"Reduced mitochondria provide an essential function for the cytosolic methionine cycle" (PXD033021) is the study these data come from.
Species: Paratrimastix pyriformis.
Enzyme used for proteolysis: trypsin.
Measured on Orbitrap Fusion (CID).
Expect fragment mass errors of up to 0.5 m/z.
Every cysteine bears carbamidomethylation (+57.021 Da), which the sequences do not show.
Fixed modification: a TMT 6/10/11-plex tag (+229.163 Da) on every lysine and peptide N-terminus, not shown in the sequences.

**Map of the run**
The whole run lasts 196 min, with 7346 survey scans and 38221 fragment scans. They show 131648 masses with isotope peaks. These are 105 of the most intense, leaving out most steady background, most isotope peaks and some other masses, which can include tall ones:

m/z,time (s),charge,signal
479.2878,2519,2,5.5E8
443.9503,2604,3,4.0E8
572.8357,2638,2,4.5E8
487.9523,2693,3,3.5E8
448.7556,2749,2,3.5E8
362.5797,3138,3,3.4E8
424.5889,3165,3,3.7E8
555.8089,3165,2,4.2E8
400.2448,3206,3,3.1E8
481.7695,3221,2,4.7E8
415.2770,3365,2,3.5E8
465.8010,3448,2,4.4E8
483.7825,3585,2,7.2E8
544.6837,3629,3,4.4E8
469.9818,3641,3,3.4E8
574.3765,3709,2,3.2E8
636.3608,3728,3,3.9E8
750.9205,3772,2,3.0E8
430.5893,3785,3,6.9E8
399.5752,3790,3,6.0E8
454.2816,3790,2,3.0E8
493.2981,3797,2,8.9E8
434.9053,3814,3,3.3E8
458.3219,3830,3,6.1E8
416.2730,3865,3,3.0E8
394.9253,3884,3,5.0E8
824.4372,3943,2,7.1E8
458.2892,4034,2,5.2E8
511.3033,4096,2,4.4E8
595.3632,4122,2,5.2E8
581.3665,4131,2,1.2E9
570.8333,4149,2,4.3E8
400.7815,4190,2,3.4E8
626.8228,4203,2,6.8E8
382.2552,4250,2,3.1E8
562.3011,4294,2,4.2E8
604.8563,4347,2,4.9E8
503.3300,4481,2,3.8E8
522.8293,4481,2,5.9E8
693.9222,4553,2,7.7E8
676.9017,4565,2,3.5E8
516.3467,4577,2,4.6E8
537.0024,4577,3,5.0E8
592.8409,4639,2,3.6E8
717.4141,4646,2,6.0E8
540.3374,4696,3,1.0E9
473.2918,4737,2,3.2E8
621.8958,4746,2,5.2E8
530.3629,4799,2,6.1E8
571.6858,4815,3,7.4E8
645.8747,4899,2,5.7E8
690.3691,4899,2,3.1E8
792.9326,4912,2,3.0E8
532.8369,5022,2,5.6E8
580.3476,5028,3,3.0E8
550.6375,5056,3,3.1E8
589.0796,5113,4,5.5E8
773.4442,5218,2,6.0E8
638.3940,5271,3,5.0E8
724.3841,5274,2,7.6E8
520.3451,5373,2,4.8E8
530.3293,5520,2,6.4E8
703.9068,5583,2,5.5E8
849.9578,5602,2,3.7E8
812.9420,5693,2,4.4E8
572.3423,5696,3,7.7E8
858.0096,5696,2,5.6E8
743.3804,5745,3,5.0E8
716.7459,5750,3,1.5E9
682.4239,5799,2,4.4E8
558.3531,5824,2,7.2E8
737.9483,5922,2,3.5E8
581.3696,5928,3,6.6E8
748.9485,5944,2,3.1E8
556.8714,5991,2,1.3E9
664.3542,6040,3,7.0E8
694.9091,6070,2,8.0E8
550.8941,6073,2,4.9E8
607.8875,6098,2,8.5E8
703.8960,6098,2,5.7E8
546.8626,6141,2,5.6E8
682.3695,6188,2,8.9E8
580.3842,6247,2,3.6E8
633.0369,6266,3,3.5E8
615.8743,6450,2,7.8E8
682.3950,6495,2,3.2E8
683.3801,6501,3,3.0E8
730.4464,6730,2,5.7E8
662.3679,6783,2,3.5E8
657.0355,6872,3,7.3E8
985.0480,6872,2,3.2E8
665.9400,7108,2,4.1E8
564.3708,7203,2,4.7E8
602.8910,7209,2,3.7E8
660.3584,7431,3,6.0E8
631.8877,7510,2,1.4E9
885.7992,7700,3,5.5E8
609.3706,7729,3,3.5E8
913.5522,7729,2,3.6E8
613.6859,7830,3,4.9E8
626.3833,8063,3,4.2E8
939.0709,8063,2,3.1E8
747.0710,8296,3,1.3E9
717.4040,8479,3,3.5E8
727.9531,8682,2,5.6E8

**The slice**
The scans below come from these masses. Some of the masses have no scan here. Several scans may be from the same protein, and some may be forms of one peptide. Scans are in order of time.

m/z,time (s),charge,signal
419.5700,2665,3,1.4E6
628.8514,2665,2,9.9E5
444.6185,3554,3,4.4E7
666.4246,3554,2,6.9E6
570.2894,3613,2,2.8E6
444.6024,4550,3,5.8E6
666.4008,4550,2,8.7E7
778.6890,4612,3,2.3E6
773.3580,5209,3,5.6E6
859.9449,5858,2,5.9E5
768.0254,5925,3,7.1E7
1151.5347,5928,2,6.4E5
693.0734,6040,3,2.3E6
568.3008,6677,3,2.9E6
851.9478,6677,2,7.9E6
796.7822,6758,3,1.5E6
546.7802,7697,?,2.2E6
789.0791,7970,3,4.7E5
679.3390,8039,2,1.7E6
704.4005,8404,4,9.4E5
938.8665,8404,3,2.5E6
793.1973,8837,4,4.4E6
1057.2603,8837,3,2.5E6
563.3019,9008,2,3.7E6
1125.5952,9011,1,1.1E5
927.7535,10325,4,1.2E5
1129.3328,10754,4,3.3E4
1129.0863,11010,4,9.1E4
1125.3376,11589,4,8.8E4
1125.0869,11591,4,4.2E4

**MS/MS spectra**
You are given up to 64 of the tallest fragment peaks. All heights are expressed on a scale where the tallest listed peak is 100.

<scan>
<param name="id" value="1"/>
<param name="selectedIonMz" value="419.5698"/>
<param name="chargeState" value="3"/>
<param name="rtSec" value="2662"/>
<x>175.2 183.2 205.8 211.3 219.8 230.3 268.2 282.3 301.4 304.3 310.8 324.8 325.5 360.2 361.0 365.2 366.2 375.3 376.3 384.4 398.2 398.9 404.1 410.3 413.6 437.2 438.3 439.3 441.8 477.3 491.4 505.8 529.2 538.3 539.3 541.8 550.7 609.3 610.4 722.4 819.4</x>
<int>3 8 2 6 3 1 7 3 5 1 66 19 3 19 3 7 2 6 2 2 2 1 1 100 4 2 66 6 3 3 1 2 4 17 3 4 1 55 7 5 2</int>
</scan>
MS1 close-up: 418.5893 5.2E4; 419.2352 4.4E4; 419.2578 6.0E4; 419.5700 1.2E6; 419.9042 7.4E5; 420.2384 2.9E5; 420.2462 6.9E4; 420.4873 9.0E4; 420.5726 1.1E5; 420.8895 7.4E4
Shortlist:
1) AHPLAYAER | very high
Identified fragments:
* 175.2 = y1
* 219.8 = b2²⁺
* 268.2 = b3²⁺
* 301.4 = b1
* 324.8 = b4²⁺
* 360.2 = b5²⁺
* 375.3 = y3
* 376.3 = y3+i
* 410.3 = a2 or y7²⁺
* 438.3 = b2
* 439.3 = b2+i
* 441.8 = b6²⁺
* 477.3 = b7²⁺
* 538.3 = y4
* 539.3 = y4+i
* 541.8 = b8²⁺
* 609.3 = y5
* 610.4 = y5+i
* 722.4 = y6

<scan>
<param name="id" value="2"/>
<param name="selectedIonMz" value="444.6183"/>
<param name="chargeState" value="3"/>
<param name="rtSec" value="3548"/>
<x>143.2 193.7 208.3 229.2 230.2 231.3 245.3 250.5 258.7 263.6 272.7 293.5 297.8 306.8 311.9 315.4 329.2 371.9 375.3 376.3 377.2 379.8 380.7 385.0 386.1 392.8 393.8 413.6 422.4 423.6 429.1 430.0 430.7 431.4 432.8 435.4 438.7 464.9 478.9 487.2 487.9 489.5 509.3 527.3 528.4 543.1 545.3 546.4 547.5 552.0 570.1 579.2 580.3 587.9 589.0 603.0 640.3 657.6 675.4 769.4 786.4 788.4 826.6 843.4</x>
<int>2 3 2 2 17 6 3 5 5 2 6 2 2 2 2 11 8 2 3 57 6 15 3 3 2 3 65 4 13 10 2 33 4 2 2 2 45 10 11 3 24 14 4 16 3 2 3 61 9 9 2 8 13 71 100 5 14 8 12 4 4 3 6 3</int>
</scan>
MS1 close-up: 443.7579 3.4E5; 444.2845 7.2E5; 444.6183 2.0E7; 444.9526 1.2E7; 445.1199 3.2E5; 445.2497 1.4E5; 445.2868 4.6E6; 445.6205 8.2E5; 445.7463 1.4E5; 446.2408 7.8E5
Shortlist:
1) RGTLEGLK | very high
Identified fragments:
* 193.7 = b1²⁺
* 272.7 = b3²⁺
* 329.2 = b4²⁺ or y4-H2O²⁺
* 376.3 = y1
* 377.2 = y1+i
* 393.8 = b5²⁺
* 422.4 = b6²⁺
* 438.7 = precursor-H2O³⁺
* 464.9 = y7-H2O²⁺
* 478.9 = b7²⁺
* 489.5 = y2
* 527.3 = b3-NH3
* 546.4 = y3
* 547.5 = y3+i
* 675.4 = y4
* 843.4 = b6

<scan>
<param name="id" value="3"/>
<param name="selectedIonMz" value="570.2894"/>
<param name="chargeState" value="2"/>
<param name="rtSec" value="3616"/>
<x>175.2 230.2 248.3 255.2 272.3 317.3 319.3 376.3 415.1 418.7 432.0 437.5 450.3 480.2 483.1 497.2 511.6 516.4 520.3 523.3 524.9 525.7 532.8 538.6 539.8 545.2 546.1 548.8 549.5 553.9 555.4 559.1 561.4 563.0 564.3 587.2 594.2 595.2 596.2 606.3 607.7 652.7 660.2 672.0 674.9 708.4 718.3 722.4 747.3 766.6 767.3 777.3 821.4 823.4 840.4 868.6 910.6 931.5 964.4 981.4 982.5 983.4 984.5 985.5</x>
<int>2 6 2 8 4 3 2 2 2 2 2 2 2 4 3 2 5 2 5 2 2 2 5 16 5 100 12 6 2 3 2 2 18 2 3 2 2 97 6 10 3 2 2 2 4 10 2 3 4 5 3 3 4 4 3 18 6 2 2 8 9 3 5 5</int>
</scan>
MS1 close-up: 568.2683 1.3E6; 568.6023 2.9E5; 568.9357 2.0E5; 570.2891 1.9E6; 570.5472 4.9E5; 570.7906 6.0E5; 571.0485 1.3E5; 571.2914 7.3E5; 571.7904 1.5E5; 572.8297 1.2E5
Shortlist:
1) SYDICPR | very high
Identified fragments:
* 175.2 = y1
* 255.2 = y2-NH3
* 272.3 = y2
* 317.3 = b1
* 480.2 = b2
* 545.2 = y4
* 546.1 = y4+i
* 561.4 = precursor-H2O²⁺
* 595.2 = b3
* 596.2 = b3+i
* 660.2 = y5
* 708.4 = b4
* 823.4 = y6
* 868.6 = b5

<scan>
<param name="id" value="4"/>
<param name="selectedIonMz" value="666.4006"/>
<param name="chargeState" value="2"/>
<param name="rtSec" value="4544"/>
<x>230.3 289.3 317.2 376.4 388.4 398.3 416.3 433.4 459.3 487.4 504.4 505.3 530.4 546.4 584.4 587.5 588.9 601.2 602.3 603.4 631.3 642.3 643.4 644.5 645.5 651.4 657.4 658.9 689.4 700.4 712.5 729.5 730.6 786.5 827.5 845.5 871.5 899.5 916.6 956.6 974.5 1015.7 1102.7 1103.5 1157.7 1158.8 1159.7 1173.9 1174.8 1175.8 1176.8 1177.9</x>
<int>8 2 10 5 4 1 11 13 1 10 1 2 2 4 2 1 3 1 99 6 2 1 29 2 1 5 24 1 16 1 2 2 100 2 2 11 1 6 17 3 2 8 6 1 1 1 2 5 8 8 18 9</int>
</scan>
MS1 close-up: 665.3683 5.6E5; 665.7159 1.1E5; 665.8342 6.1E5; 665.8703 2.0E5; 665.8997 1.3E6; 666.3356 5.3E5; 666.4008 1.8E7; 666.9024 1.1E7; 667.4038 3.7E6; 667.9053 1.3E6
Shortlist:
1) SVADSPLGK | very high
Identified fragments:
* 289.3 = a1
* 317.2 = b1
* 376.4 = y1
* 388.4 = a2
* 416.3 = b2
* 433.4 = y2
* 487.4 = b3
* 546.4 = y3
* 584.4 = b4-H2O
* 602.3 = b4
* 603.4 = b4+i
* 643.4 = y4
* 644.5 = y4+i
* 657.4 = precursor-H2O²⁺
* 689.4 = b5
* 712.5 = y5-H2O
* 730.6 = y5
* 786.5 = b6
* 845.5 = y6
* 916.6 = y7
* 956.6 = b8
* 1015.7 = y8

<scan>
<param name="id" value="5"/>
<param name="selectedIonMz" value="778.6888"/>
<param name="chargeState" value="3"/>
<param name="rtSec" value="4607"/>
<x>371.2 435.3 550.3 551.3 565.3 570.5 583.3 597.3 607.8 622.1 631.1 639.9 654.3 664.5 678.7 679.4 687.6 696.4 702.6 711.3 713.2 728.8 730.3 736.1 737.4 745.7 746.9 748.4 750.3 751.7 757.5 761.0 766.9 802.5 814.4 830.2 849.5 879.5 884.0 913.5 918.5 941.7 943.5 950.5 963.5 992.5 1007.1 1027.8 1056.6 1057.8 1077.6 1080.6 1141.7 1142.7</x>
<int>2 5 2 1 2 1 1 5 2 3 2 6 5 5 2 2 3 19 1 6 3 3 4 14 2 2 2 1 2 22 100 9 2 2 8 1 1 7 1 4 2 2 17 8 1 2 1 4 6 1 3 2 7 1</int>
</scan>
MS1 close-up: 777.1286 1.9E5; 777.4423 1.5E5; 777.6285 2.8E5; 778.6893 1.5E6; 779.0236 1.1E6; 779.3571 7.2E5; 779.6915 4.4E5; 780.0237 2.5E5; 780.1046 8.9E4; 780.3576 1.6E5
Shortlist:
1) M(ox)AYCGDLHNNVTYDLM(ox)R | very high
Identified fragments:
* 435.3 = y3
* 597.3 = b8²⁺
* 639.9 = y10²⁺
* 654.3 = b9²⁺
* 696.4 = y11²⁺ or y5-NH3
* 751.7 = b11-H2O²⁺
* 761.0 = b11²⁺
* 814.4 = y6
* 913.5 = y7
* 943.5 = b6
* 950.5 = b14²⁺
* 1056.6 = b7
* 1141.7 = y9
* 1142.7 = y9+i

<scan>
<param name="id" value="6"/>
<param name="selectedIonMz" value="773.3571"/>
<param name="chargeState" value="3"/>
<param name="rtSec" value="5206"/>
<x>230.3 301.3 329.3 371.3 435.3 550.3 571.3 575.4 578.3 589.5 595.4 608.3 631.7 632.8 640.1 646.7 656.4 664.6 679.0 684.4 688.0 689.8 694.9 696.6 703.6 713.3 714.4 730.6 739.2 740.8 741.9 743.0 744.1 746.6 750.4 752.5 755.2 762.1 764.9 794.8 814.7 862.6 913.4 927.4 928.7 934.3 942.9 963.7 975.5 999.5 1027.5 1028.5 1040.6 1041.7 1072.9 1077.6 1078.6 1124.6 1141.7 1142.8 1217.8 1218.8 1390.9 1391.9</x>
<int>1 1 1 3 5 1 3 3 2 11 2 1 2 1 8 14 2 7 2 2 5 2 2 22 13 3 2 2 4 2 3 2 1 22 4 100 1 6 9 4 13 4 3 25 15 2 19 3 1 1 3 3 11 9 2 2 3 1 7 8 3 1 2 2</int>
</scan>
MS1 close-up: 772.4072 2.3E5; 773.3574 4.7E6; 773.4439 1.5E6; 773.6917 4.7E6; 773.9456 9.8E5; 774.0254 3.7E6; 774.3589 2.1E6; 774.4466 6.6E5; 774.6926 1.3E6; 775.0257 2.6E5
Against scan 5, this peptide measures about 16.00 Da lighter. Shared peaks include that scan's y3, y7, y9 and y10²⁺. Moved by the same mass, divided by the ion's charge: that scan's b6 to 927.4, b7 to 1040.6, b8²⁺ to 589.5, b9²⁺ to 646.7, b11²⁺ to 752.5.
Shortlist:
1) MAYCGDLHNNVTYDLM(ox)R | very high
Identified fragments:
* 435.3 = y3
* 571.3 = y9²⁺
* 575.4 = y14³⁺
* 589.5 = b8²⁺
* 595.4 = b3
* 640.1 = y10²⁺
* 646.7 = b9²⁺
* 696.6 = y11²⁺
* 703.6 = b10²⁺
* 713.3 = y5
* 714.4 = y5+i
* 752.5 = b11²⁺
* 862.6 = y14²⁺
* 913.4 = y7
* 927.4 = b6
* 942.9 = b14²⁺
* 1027.5 = y8
* 1040.6 = b7
* 1041.7 = b7+i
* 1141.7 = y9

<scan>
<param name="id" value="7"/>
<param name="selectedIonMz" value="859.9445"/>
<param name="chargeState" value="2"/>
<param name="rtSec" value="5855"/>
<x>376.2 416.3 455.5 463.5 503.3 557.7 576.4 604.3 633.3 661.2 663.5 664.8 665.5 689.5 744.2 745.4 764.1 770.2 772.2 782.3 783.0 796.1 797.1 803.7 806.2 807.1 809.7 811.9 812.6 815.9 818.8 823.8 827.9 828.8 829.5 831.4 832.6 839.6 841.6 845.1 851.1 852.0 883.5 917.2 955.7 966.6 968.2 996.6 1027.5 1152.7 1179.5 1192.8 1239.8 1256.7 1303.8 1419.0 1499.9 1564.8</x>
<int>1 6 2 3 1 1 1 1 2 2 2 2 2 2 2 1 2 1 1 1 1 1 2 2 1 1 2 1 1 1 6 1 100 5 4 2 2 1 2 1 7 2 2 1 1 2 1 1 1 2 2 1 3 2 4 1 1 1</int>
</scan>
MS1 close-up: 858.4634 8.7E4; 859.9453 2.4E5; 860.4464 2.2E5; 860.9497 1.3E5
Shortlist:
1) ADSWM(ox)SYGISK | high
Identified fragments:
* 416.3 = b2
* 463.5 = y2
* 851.1 = precursor-H2O²⁺
* 1303.8 = y9

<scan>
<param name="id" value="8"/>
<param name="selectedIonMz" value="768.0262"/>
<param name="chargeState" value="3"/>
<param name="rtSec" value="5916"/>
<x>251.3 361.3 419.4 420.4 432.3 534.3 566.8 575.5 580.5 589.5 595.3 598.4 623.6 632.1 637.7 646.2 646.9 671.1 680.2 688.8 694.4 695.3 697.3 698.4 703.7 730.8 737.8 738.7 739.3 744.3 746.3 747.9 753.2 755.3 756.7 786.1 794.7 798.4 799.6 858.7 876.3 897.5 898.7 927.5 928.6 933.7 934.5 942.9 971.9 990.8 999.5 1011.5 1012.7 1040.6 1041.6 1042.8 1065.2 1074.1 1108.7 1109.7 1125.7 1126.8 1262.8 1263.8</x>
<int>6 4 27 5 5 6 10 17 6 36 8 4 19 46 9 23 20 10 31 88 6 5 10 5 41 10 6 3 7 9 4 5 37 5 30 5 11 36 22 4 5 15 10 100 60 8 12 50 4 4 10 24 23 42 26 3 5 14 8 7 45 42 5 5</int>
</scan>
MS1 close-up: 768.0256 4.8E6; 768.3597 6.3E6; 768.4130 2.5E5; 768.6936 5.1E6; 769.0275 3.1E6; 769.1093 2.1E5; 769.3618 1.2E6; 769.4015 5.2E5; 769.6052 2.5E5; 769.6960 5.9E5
Against scan 6, the neutral mass is about 15.99 Da lighter. Shared peaks include scan 6's b3, b6, b7, b8²⁺, b9²⁺, b10²⁺ and b14²⁺. Moved by the same mass: scan 6's y3 to 419.4, y5 to 697.3, y7 to 897.5, y8 to 1011.5, y9 to 1125.7.
Shortlist:
1) MAYCGDLHNNVTYDLMR | very high
Identified fragments:
* 361.3 = b1
* 419.4 = y3
* 420.4 = y3+i
* 432.3 = b2
* 534.3 = y4
* 580.5 = b8-H2O²⁺
* 589.5 = b8²⁺
* 595.3 = b3
* 632.1 = y10²⁺
* 637.7 = b9-H2O²⁺ or b9-NH3²⁺
* 646.2 = b9²⁺
* 688.8 = y11²⁺
* 694.4 = b10-H2O²⁺
* 697.3 = y5
* 698.4 = y5+i
* 703.7 = b10²⁺
* 744.3 = b11-H2O²⁺ or b11-NH3²⁺
* 753.2 = b11²⁺
* 755.3 = b4
* 798.4 = y6
* 799.6 = y6+i
* 897.5 = y7
* 898.7 = y7+i
* 927.5 = b6
* 928.6 = b6+i
* 942.9 = b14²⁺
* 1011.5 = y8
* 1040.6 = b7
* 1041.6 = b7+i
* 1108.7 = y9-NH3
* 1109.7 = y9-NH3+i
* 1125.7 = y9
* 1262.8 = y10
* 1263.8 = y10+i

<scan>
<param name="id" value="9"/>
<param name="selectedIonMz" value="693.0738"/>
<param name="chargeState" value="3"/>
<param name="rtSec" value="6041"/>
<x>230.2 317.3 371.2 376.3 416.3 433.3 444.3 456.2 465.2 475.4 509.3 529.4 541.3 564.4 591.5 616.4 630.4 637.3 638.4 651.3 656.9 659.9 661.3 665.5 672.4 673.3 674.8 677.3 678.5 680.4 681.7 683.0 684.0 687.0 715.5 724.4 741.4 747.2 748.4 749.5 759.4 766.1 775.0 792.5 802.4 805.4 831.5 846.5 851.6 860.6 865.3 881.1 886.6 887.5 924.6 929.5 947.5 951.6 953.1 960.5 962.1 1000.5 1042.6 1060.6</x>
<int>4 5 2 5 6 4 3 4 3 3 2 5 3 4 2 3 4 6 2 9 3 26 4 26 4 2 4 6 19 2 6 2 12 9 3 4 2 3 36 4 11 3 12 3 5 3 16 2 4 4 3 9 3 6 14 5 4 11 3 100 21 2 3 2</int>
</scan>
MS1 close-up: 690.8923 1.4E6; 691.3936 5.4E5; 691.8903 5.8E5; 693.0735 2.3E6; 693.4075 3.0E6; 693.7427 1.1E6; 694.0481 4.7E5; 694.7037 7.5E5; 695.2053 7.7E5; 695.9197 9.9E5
Shortlist:
1) SVLTESTLLRPSMGK | very high
Identified fragments:
* 317.3 = b1
* 376.3 = y1
* 433.3 = y2
* 509.3 = y7²⁺
* 529.4 = b3
* 564.4 = y3
* 616.4 = y9²⁺
* 630.4 = b4
* 651.3 = y4
* 659.9 = y10²⁺
* 665.5 = b10²⁺
* 748.4 = y5
* 749.5 = y5+i
* 759.4 = b5
* 775.0 = y12²⁺
* 831.5 = y13²⁺
* 846.5 = b6
* 851.6 = b14²⁺
* 881.1 = y14²⁺
* 886.6 = y6-H2O
* 887.5 = y6-NH3
* 947.5 = b7
* 1042.6 = b8-H2O
* 1060.6 = b8

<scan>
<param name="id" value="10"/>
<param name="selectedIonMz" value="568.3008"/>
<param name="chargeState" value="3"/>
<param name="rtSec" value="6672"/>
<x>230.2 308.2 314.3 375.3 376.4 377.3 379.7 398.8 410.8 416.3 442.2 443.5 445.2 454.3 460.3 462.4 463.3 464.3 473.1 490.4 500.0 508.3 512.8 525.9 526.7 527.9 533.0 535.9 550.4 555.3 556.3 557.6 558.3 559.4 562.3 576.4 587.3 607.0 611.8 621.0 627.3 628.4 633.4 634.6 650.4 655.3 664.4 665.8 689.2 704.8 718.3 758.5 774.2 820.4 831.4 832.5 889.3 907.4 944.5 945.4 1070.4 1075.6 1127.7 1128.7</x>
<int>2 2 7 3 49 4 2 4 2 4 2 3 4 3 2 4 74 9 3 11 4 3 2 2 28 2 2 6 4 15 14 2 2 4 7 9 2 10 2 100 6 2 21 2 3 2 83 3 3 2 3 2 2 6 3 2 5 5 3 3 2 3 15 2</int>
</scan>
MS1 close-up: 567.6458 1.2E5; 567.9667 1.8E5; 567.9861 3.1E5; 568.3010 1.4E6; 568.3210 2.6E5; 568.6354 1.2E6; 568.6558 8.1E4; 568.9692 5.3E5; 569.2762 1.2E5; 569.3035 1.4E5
Shortlist:
1) ADSWMSYGISK | very high
Identified fragments:
* 376.4 = y1
* 377.3 = y1+i
* 398.8 = y5²⁺
* 410.8 = b5²⁺
* 416.3 = b2
* 442.2 = y6²⁺
* 454.3 = b6²⁺
* 463.3 = y2
* 464.3 = y2+i
* 526.7 = b7-H2O²⁺
* 535.9 = b7²⁺
* 555.3 = b8-H2O²⁺
* 576.4 = y3
* 621.0 = b9²⁺
* 633.4 = y4
* 634.6 = y4+i
* 655.3 = b10-H2O²⁺
* 664.4 = b10²⁺
* 820.4 = b5
* 907.4 = b6
* 1070.4 = b7
* 1127.7 = b8
* 1128.7 = b8+i

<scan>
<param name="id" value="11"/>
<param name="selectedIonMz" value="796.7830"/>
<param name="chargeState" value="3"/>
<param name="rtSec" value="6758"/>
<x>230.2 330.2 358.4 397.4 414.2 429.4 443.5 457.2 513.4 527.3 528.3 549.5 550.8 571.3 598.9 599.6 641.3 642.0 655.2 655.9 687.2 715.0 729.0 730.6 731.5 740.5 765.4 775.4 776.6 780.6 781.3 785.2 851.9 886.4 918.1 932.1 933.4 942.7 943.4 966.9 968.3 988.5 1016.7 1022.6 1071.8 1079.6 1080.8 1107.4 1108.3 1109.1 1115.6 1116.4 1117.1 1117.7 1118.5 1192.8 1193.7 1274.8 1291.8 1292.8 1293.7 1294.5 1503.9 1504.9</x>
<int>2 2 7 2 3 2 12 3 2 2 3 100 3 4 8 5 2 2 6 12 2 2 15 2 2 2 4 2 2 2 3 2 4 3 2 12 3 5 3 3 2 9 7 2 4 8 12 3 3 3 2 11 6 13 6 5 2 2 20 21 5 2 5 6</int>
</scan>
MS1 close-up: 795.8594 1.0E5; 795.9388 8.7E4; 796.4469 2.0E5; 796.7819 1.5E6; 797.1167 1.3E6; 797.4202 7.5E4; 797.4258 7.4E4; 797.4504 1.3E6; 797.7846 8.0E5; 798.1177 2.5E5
Shortlist:
1) QVAKPDVIFMNCLPAAR | very high
Identified fragments:
* 358.4 = b1
* 397.4 = y4-NH3
* 429.4 = a2
* 443.5 = b4²⁺
* 528.3 = b3
* 549.5 = b6²⁺
* 598.9 = b7²⁺
* 655.9 = b8²⁺
* 729.0 = b9²⁺
* 966.9 = y15²⁺
* 988.5 = b13²⁺
* 1079.6 = y9
* 1080.8 = b6-NH3
* 1192.8 = y10
* 1193.7 = y10+i
* 1291.8 = y11
* 1503.9 = y13

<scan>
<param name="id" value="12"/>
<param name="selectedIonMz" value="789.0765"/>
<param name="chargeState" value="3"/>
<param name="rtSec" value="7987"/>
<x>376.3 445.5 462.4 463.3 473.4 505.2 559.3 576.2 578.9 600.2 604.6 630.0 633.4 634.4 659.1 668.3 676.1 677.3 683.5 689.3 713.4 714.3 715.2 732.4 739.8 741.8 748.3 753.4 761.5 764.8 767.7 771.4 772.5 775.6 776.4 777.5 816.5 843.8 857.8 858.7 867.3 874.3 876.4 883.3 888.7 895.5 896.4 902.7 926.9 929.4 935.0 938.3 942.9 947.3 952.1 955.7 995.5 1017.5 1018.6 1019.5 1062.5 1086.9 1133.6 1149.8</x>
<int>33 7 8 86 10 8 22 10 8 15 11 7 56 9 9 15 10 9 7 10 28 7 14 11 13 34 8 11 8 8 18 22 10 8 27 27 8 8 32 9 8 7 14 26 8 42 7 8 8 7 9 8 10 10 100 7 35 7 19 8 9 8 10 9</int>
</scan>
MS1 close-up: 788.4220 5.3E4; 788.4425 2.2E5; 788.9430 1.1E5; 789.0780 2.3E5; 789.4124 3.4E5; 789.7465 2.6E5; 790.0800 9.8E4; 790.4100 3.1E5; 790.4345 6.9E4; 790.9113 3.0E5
Relative to scan 10, the neutral mass is about 662.33 Da heavier. The peaks in common include that scan's y1, y2 and y4. Moved by the same mass, divided by the ion's charge: scan 10's b5²⁺ to 741.8 (b11²⁺ here), b9²⁺ to 952.1 (b15²⁺ here), b10²⁺ to 995.5 (b16²⁺ here).
Shortlist:
1) GVDVIYADSWM(ox)SYGISK | very high
Identified fragments:
* 376.3 = y1
* 463.3 = y2
* 559.3 = y3-NH3
* 633.4 = y4
* 634.4 = y4+i
* 668.3 = b10²⁺
* 713.4 = b5
* 714.3 = b5+i
* 741.8 = b11²⁺
* 776.4 = b12-H2O²⁺
* 857.8 = b13-H2O²⁺
* 876.4 = b6
* 895.5 = b14²⁺
* 942.9 = b15-H2O²⁺
* 952.1 = b15²⁺
* 995.5 = b16²⁺
* 1062.5 = b8

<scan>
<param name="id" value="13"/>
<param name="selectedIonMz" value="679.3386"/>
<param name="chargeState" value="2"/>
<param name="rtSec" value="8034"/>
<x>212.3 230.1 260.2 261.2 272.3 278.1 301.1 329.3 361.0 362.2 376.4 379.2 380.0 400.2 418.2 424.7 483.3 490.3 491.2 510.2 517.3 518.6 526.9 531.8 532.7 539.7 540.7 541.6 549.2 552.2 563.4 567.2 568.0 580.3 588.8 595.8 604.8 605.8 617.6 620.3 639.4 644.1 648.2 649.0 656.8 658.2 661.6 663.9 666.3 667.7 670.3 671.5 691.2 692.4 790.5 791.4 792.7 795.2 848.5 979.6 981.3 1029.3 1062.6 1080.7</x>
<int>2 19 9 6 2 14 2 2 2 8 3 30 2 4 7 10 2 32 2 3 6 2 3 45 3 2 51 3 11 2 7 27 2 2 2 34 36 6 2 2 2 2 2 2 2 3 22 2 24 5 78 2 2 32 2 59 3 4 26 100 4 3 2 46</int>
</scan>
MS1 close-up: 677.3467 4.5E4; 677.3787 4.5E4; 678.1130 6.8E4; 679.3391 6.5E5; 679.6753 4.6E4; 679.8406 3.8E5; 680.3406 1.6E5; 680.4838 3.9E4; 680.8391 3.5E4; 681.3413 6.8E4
Shortlist:
1) VSFEVGMTQM | very high
Identified fragments:
* 260.2 = y2-H2O
* 278.1 = y2
* 329.3 = b1
* 362.2 = y3-NH3
* 379.2 = y3
* 380.0 = y3+i
* 510.2 = y4
* 549.2 = y5-H2O
* 563.4 = b3
* 567.2 = y5
* 568.0 = y5+i
* 666.3 = y6
* 670.3 = precursor-H2O²⁺
* 692.4 = b4
* 791.4 = b5
* 795.2 = y7
* 848.5 = b6
* 979.6 = b7
* 1029.3 = y9
* 1080.7 = b8

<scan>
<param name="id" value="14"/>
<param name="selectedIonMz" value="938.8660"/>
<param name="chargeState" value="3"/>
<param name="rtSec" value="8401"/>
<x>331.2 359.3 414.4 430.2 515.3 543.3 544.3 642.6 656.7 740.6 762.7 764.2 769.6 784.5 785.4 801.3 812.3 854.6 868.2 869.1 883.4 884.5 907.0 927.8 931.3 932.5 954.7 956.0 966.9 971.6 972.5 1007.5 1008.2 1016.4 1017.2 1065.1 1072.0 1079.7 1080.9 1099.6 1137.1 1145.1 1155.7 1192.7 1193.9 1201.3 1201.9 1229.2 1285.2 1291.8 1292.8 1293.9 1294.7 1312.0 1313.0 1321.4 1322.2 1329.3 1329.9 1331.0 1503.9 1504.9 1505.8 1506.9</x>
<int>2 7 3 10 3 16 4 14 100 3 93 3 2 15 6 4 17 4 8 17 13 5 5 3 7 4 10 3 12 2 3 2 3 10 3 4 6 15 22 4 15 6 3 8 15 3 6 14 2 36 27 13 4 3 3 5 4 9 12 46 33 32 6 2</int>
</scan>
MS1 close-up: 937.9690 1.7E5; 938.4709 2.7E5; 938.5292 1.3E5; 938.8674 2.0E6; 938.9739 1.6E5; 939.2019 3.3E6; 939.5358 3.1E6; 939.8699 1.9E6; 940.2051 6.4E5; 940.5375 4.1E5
Relative to scan 11, the neutral mass is about 426.25 Da heavier. Shared peaks include scan 11's y9, y10, y11, y13 and y15²⁺. Shifted by that mass, divided by the ion's charge: that scan's b3 to 954.7 (b7 here), b6²⁺ to 762.7 (b10²⁺ here), b7²⁺ to 812.3 (b11²⁺ here), b13²⁺ to 1201.3 (b17²⁺ here).
Shortlist:
1) EALLQVAKPDVIFMNCLPAAR | very high
Identified fragments:
* 331.2 = a1
* 359.3 = b1
* 414.4 = y4
* 430.2 = b2
* 515.3 = a3
* 543.3 = b3
* 544.3 = b3+i
* 656.7 = b4 or b8²⁺
* 762.7 = b10²⁺
* 784.5 = b5 or y7-NH3
* 812.3 = b11²⁺
* 883.4 = b6
* 884.5 = b6+i
* 931.3 = y14²⁺
* 954.7 = b7
* 966.9 = y15²⁺
* 1016.4 = y16²⁺
* 1079.7 = y9
* 1192.7 = y10
* 1201.3 = b17²⁺
* 1291.8 = y11
* 1292.8 = y11+i
* 1312.0 = b8
* 1313.0 = b8+i
* 1503.9 = y13
* 1504.9 = y13+i

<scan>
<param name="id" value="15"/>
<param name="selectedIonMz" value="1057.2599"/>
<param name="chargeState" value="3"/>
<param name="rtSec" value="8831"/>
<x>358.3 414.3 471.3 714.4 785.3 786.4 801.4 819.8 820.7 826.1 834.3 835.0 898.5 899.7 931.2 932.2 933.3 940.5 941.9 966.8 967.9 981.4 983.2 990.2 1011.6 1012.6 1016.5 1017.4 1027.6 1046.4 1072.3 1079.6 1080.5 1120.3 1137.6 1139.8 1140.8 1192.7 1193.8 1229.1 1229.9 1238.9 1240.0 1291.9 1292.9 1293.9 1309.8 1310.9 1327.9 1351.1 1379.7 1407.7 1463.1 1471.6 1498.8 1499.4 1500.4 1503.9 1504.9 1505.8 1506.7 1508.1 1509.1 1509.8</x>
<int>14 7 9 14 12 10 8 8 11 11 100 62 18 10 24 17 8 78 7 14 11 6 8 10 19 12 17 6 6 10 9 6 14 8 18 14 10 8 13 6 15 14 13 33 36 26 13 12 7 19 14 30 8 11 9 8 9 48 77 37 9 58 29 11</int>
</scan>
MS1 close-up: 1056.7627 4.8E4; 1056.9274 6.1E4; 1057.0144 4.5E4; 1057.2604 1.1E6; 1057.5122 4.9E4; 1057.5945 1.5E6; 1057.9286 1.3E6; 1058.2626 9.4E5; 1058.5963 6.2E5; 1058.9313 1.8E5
Relative to scan 14, the neutral mass is about 355.18 Da heavier. The peaks in common include scan 14's y4, y9, y10, y11, y13, y15²⁺ and y16²⁺. Shifted by that mass: scan 14's b1 to 714.4 (b4 here), b2 to 785.3 (b5 here), b3 to 898.5 (b6 here), b6 to 1238.9 (b9 here), b7 to 1309.8 (b10 here).
Shortlist:
1) QINEALLQVAKPDVIFMNCLPAAR | very high
Identified fragments:
* 358.3 = b1
* 414.3 = y4
* 471.3 = b2
* 714.4 = b4
* 785.3 = b5
* 801.4 = y7
* 819.8 = y20³⁺
* 834.3 = b11²⁺
* 898.5 = b6
* 899.7 = b6+i
* 931.2 = y14²⁺ or b13-H2O²⁺
* 940.5 = b13²⁺
* 966.8 = y15²⁺
* 1011.6 = b7
* 1012.6 = b7+i
* 1016.5 = y16²⁺
* 1046.4 = b15²⁺
* 1079.6 = y9
* 1080.5 = y17²⁺
* 1139.8 = b8
* 1140.8 = b8+i
* 1192.7 = y10
* 1229.1 = y20²⁺
* 1238.9 = b9
* 1240.0 = b9+i
* 1291.9 = y11
* 1292.9 = y21²⁺ or b10-NH3
* 1309.8 = b10
* 1310.9 = b10+i
* 1463.1 = b22²⁺
* 1503.9 = y13

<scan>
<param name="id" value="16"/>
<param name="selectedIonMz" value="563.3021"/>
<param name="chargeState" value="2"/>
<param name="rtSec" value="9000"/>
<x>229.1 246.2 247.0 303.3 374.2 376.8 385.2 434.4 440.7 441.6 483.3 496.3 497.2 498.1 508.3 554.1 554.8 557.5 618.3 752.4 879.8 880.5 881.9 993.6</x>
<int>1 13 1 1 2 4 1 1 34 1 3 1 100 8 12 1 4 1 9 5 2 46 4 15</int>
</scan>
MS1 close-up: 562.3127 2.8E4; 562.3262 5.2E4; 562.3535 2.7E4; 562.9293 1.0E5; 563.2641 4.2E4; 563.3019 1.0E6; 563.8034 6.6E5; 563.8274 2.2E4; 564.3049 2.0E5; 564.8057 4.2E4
Shortlist:
1) FMPFQIN | very high
Identified fragments:
* 246.2 = y2
* 374.2 = y3
* 508.3 = b2
* 618.3 = y5
* 752.4 = b4
* 880.5 = b5
* 993.6 = b6

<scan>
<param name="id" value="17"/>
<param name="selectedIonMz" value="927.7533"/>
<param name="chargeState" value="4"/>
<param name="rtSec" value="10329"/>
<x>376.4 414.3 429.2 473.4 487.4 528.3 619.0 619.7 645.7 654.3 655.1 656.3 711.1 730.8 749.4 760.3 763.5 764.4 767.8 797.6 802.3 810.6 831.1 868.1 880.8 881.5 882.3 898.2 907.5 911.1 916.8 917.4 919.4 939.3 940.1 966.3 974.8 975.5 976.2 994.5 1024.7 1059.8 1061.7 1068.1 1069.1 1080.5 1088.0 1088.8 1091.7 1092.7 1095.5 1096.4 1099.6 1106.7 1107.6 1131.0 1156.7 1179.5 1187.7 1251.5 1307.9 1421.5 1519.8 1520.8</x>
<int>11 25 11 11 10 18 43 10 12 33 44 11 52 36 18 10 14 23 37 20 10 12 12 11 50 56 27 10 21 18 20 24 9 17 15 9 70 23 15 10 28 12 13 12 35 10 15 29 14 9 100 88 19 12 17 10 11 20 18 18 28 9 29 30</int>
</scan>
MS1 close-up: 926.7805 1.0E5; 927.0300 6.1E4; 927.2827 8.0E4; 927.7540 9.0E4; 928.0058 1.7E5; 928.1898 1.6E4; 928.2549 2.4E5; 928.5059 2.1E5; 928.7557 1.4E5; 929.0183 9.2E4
Shortlist:
1) FMPFQINEALLQVAKPDVIFM(ox)NCLPAAR | high
Identified fragments:
* 414.3 = y4
* 619.0 = b8²⁺
* 711.1 = b10²⁺
* 767.8 = b11²⁺
* 880.8 = b5
* 916.8 = b14²⁺
* 939.3 = y14²⁺
* 974.8 = y15²⁺
* 1095.5 = b15²⁺ or y9
* 1107.6 = b7
* 1307.9 = y11 or b9
* 1519.8 = y13
* 1520.8 = y13+i

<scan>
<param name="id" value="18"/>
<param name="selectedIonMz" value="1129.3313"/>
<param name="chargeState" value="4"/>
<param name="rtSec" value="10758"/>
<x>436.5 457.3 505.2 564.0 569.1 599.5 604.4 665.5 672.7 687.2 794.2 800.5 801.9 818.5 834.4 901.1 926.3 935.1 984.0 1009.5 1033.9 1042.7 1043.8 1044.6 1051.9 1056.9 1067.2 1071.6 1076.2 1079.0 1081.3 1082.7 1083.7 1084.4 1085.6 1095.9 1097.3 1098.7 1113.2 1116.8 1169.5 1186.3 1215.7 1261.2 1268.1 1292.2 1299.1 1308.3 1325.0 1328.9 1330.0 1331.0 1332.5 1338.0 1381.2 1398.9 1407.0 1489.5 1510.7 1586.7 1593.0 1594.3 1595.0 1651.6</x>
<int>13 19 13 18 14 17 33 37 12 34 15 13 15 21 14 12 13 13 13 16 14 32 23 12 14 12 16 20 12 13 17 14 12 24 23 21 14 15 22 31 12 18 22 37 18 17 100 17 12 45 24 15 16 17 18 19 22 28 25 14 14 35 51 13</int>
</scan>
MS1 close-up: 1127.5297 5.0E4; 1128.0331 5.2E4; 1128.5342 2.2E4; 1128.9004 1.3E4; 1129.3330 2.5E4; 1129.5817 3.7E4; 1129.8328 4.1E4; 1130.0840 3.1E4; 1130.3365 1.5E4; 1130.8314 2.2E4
Shortlist:
1) TVQELAAN(deam)SAIPIINALDDFAHPCQM(ox)LCDLQTIVEK | low
2) TVQELAANSAIPIIN(deam)ALDDFAHPCQM(ox)LCDLQTIVEK | very low
3) TVQELAANSAIPIINALDDFAHPCQM(ox)LCDLQ(deam)TIVEK | very low
4) TVQELAANSAIPIINALDDFAHPCQ(deam)M(ox)LCDLQTIVEK | very low
Identified fragments, assuming the first:
* 505.2 = y2
* 604.4 = y3
* 687.2 = b4
* 800.5 = b5
* 818.5 = y5
* 1042.7 = y7-NH3
* 1043.8 = y7-NH3+i
* 1215.7 = b10
* 1268.1 = b22²⁺
* 1328.9 = b11
* 1330.0 = b11+i
* 1595.0 = y11

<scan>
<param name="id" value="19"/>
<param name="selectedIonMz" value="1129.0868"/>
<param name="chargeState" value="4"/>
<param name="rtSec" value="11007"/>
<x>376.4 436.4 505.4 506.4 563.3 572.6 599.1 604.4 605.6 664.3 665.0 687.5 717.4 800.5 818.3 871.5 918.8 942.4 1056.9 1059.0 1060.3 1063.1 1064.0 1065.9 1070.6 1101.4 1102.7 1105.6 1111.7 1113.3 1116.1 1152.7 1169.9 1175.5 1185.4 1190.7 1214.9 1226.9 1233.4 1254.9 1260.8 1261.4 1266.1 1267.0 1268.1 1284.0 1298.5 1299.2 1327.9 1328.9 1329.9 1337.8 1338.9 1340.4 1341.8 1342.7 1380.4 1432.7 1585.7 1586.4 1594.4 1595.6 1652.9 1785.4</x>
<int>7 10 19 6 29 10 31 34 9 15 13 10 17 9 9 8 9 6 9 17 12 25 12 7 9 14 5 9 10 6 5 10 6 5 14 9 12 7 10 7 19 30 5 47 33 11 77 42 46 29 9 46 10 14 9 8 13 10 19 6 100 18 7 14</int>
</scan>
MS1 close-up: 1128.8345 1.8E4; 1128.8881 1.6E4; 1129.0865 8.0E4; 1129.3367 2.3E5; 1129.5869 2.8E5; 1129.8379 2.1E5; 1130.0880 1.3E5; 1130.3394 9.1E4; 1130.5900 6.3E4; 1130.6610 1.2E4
Shortlist:
1) TVQELAANSAIPIINALDDFAHPCQM(ox)LCDLQTIVEK | high
Identified fragments:
* 376.4 = y1
* 436.4 = b6²⁺
* 505.4 = y2
* 506.4 = y2+i
* 572.6 = b9²⁺
* 604.4 = y3
* 605.6 = y3+i
* 687.5 = b4
* 717.4 = y4
* 800.5 = b5
* 818.3 = y5
* 871.5 = b6
* 918.8 = b16²⁺
* 1059.0 = y15²⁺
* 1063.1 = y25³⁺
* 1327.9 = b11
* 1328.9 = b11+i

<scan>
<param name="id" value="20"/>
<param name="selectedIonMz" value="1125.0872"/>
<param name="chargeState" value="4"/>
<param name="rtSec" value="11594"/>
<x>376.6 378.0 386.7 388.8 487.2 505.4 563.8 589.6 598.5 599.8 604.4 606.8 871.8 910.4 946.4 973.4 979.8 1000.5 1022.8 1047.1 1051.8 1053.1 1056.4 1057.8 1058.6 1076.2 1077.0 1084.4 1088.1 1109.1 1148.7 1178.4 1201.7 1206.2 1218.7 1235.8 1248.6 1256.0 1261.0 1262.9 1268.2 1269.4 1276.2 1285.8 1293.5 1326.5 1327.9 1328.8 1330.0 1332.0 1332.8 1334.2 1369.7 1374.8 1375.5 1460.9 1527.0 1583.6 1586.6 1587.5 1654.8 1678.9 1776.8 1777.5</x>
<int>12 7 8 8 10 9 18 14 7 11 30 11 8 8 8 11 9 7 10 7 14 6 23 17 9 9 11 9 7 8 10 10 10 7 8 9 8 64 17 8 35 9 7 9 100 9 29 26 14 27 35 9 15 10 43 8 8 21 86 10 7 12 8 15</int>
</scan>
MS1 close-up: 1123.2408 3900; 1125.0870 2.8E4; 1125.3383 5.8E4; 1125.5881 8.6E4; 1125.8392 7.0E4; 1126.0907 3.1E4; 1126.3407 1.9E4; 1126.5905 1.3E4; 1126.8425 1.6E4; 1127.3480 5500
Compared with scan 19, this peptide measures about 16.00 Da lighter. Recurring here: that scan's b6, b11, y1, y2 and y3. Shifted by that mass, divided by the ion's charge: that scan's y25³⁺ to 1057.8.
Shortlist:
1) TVQELAANSAIPIINALDDFAHPCQMLCDLQTIVEK | low
Identified fragments:
* 376.6 = y1
* 505.4 = y2
* 604.4 = y3
* 871.8 = b6
* 1057.8 = y25³⁺
* 1327.9 = b11
* 1328.8 = b11+i
* 1332.0 = y20²⁺
* 1776.8 = b30²⁺

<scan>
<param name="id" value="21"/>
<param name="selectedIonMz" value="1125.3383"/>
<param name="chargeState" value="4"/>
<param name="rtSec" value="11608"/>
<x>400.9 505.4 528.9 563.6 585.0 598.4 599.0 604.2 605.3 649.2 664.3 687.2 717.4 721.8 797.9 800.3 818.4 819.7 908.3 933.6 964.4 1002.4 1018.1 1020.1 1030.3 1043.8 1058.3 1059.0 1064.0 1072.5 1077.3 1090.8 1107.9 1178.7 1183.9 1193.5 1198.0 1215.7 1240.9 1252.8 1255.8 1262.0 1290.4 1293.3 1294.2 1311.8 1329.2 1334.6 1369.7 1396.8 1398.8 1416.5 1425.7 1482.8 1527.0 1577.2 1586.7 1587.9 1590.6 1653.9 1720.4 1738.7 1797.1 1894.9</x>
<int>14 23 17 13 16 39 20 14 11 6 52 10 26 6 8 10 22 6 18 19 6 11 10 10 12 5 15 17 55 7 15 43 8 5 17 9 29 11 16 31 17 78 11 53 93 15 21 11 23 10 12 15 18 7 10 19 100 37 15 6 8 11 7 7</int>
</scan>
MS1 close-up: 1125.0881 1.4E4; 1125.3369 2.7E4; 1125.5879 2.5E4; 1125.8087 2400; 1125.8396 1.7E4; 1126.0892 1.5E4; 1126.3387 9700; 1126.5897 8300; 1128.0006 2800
Shortlist:
1) TVQELAANSAIPIINALDDFAHPCQMLCDLQTIVEK selected as M+1 | low
2) TVQELAAN(deam)SAIPIINALDDFAHPCQMLCDLQTIVEK | very low
3) TVQELAANSAIPIIN(deam)ALDDFAHPCQMLCDLQTIVEK | very low
Identified fragments, assuming the first:
* 400.9 = b5²⁺ or y5-H2O²⁺
* 505.4 = y2
* 528.9 = b8²⁺
* 604.2 = y3
* 664.3 = b11²⁺
* 687.2 = b4
* 717.4 = y4
* 800.3 = b5
* 818.4 = y5
* 1334.6 = y9

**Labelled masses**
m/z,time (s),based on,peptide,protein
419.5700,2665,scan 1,AHPLAYAER,ornithine carbamoyltransferase (A0ABQ8UXT3)
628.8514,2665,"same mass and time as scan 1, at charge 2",AHPLAYAER,ornithine carbamoyltransferase (A0ABQ8UXT3)
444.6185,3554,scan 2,RGTLEGLK,ornithine carbamoyltransferase (A0ABQ8UXT3)
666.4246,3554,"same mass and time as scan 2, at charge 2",RGTLEGLK,ornithine carbamoyltransferase (A0ABQ8UXT3)
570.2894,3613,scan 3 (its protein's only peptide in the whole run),SYDICPR,Histidine-type phosphatase (A0ABQ8UYQ0) (rests on one peptide)
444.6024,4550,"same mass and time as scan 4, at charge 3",SVADSPLGK,ornithine carbamoyltransferase (A0ABQ8UXT3)
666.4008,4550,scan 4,SVADSPLGK,ornithine carbamoyltransferase (A0ABQ8UXT3)
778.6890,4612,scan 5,M(ox)AYCGDLHNNVTYDLM(ox)R,ornithine carbamoyltransferase (A0ABQ8UXT3)
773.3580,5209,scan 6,MAYCGDLHNNVTYDLM(ox)R,ornithine carbamoyltransferase (A0ABQ8UXT3)
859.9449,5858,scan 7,ADSWM(ox)SYGISK,ornithine carbamoyltransferase (A0ABQ8UXT3)
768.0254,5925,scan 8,MAYCGDLHNNVTYDLMR,ornithine carbamoyltransferase (A0ABQ8UXT3)
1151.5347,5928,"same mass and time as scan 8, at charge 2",MAYCGDLHNNVTYDLMR,ornithine carbamoyltransferase (A0ABQ8UXT3)
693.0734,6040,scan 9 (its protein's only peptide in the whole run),SVLTESTLLRPSMGK,IPT/TIG domain protein (A0ABQ8UD88) (rests on one peptide)
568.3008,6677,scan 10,ADSWMSYGISK,ornithine carbamoyltransferase (A0ABQ8UXT3)
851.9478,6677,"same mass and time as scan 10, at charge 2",ADSWMSYGISK,ornithine carbamoyltransferase (A0ABQ8UXT3)
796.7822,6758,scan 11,QVAKPDVIFMNCLPAAR,ornithine carbamoyltransferase (A0ABQ8UXT3)
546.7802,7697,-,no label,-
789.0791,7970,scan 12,GVDVIYADSWM(ox)SYGISK,ornithine carbamoyltransferase (A0ABQ8UXT3)
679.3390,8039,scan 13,VSFEVGMTQM,ornithine carbamoyltransferase (A0ABQ8UXT3)
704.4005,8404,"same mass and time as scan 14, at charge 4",EALLQVAKPDVIFMNCLPAAR,ornithine carbamoyltransferase (A0ABQ8UXT3)
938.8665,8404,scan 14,EALLQVAKPDVIFMNCLPAAR,ornithine carbamoyltransferase (A0ABQ8UXT3)
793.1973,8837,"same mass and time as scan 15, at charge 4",QINEALLQVAKPDVIFMNCLPAAR,ornithine carbamoyltransferase (A0ABQ8UXT3)
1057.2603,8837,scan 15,QINEALLQVAKPDVIFMNCLPAAR,ornithine carbamoyltransferase (A0ABQ8UXT3)
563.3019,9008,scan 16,FMPFQIN,ornithine carbamoyltransferase (A0ABQ8UXT3)
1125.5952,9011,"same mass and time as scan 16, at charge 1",FMPFQIN,ornithine carbamoyltransferase (A0ABQ8UXT3)
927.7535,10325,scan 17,FMPFQINEALLQVAKPDVIFM(ox)NCLPAAR,ornithine carbamoyltransferase (A0ABQ8UXT3)
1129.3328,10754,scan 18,TVQELAAN(deam)SAIPIINALDDFAHPCQM(ox)LCDLQTIVEK (only a guess),"ornithine carbamoyltransferase (A0ABQ8UXT3), if the peptide is right"
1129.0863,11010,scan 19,TVQELAANSAIPIINALDDFAHPCQM(ox)LCDLQTIVEK,ornithine carbamoyltransferase (A0ABQ8UXT3)
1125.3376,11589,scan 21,TVQELAANSAIPIINALDDFAHPCQMLCDLQTIVEK selected as M+1 (only a guess),"ornithine carbamoyltransferase (A0ABQ8UXT3), if the peptide is right"
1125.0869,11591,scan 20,TVQELAANSAIPIINALDDFAHPCQMLCDLQTIVEK (uncertain),"ornithine carbamoyltransferase (A0ABQ8UXT3), if the peptide is right"

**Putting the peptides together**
- Scans 1, 2, 4, 5, 6, 7, 8, 10, 11, 12, 13, 14, 15, 16, 17 and 19: 13 peptides of ornithine carbamoyltransferase (PAPYR_1385, A0ABQ8UXT3). These scans cover residues 28-36, 55-64, 72-80, 107-167, 219-235 and 245-272 of its 313 residues. Scans 18, 20 and 21 may belong here too.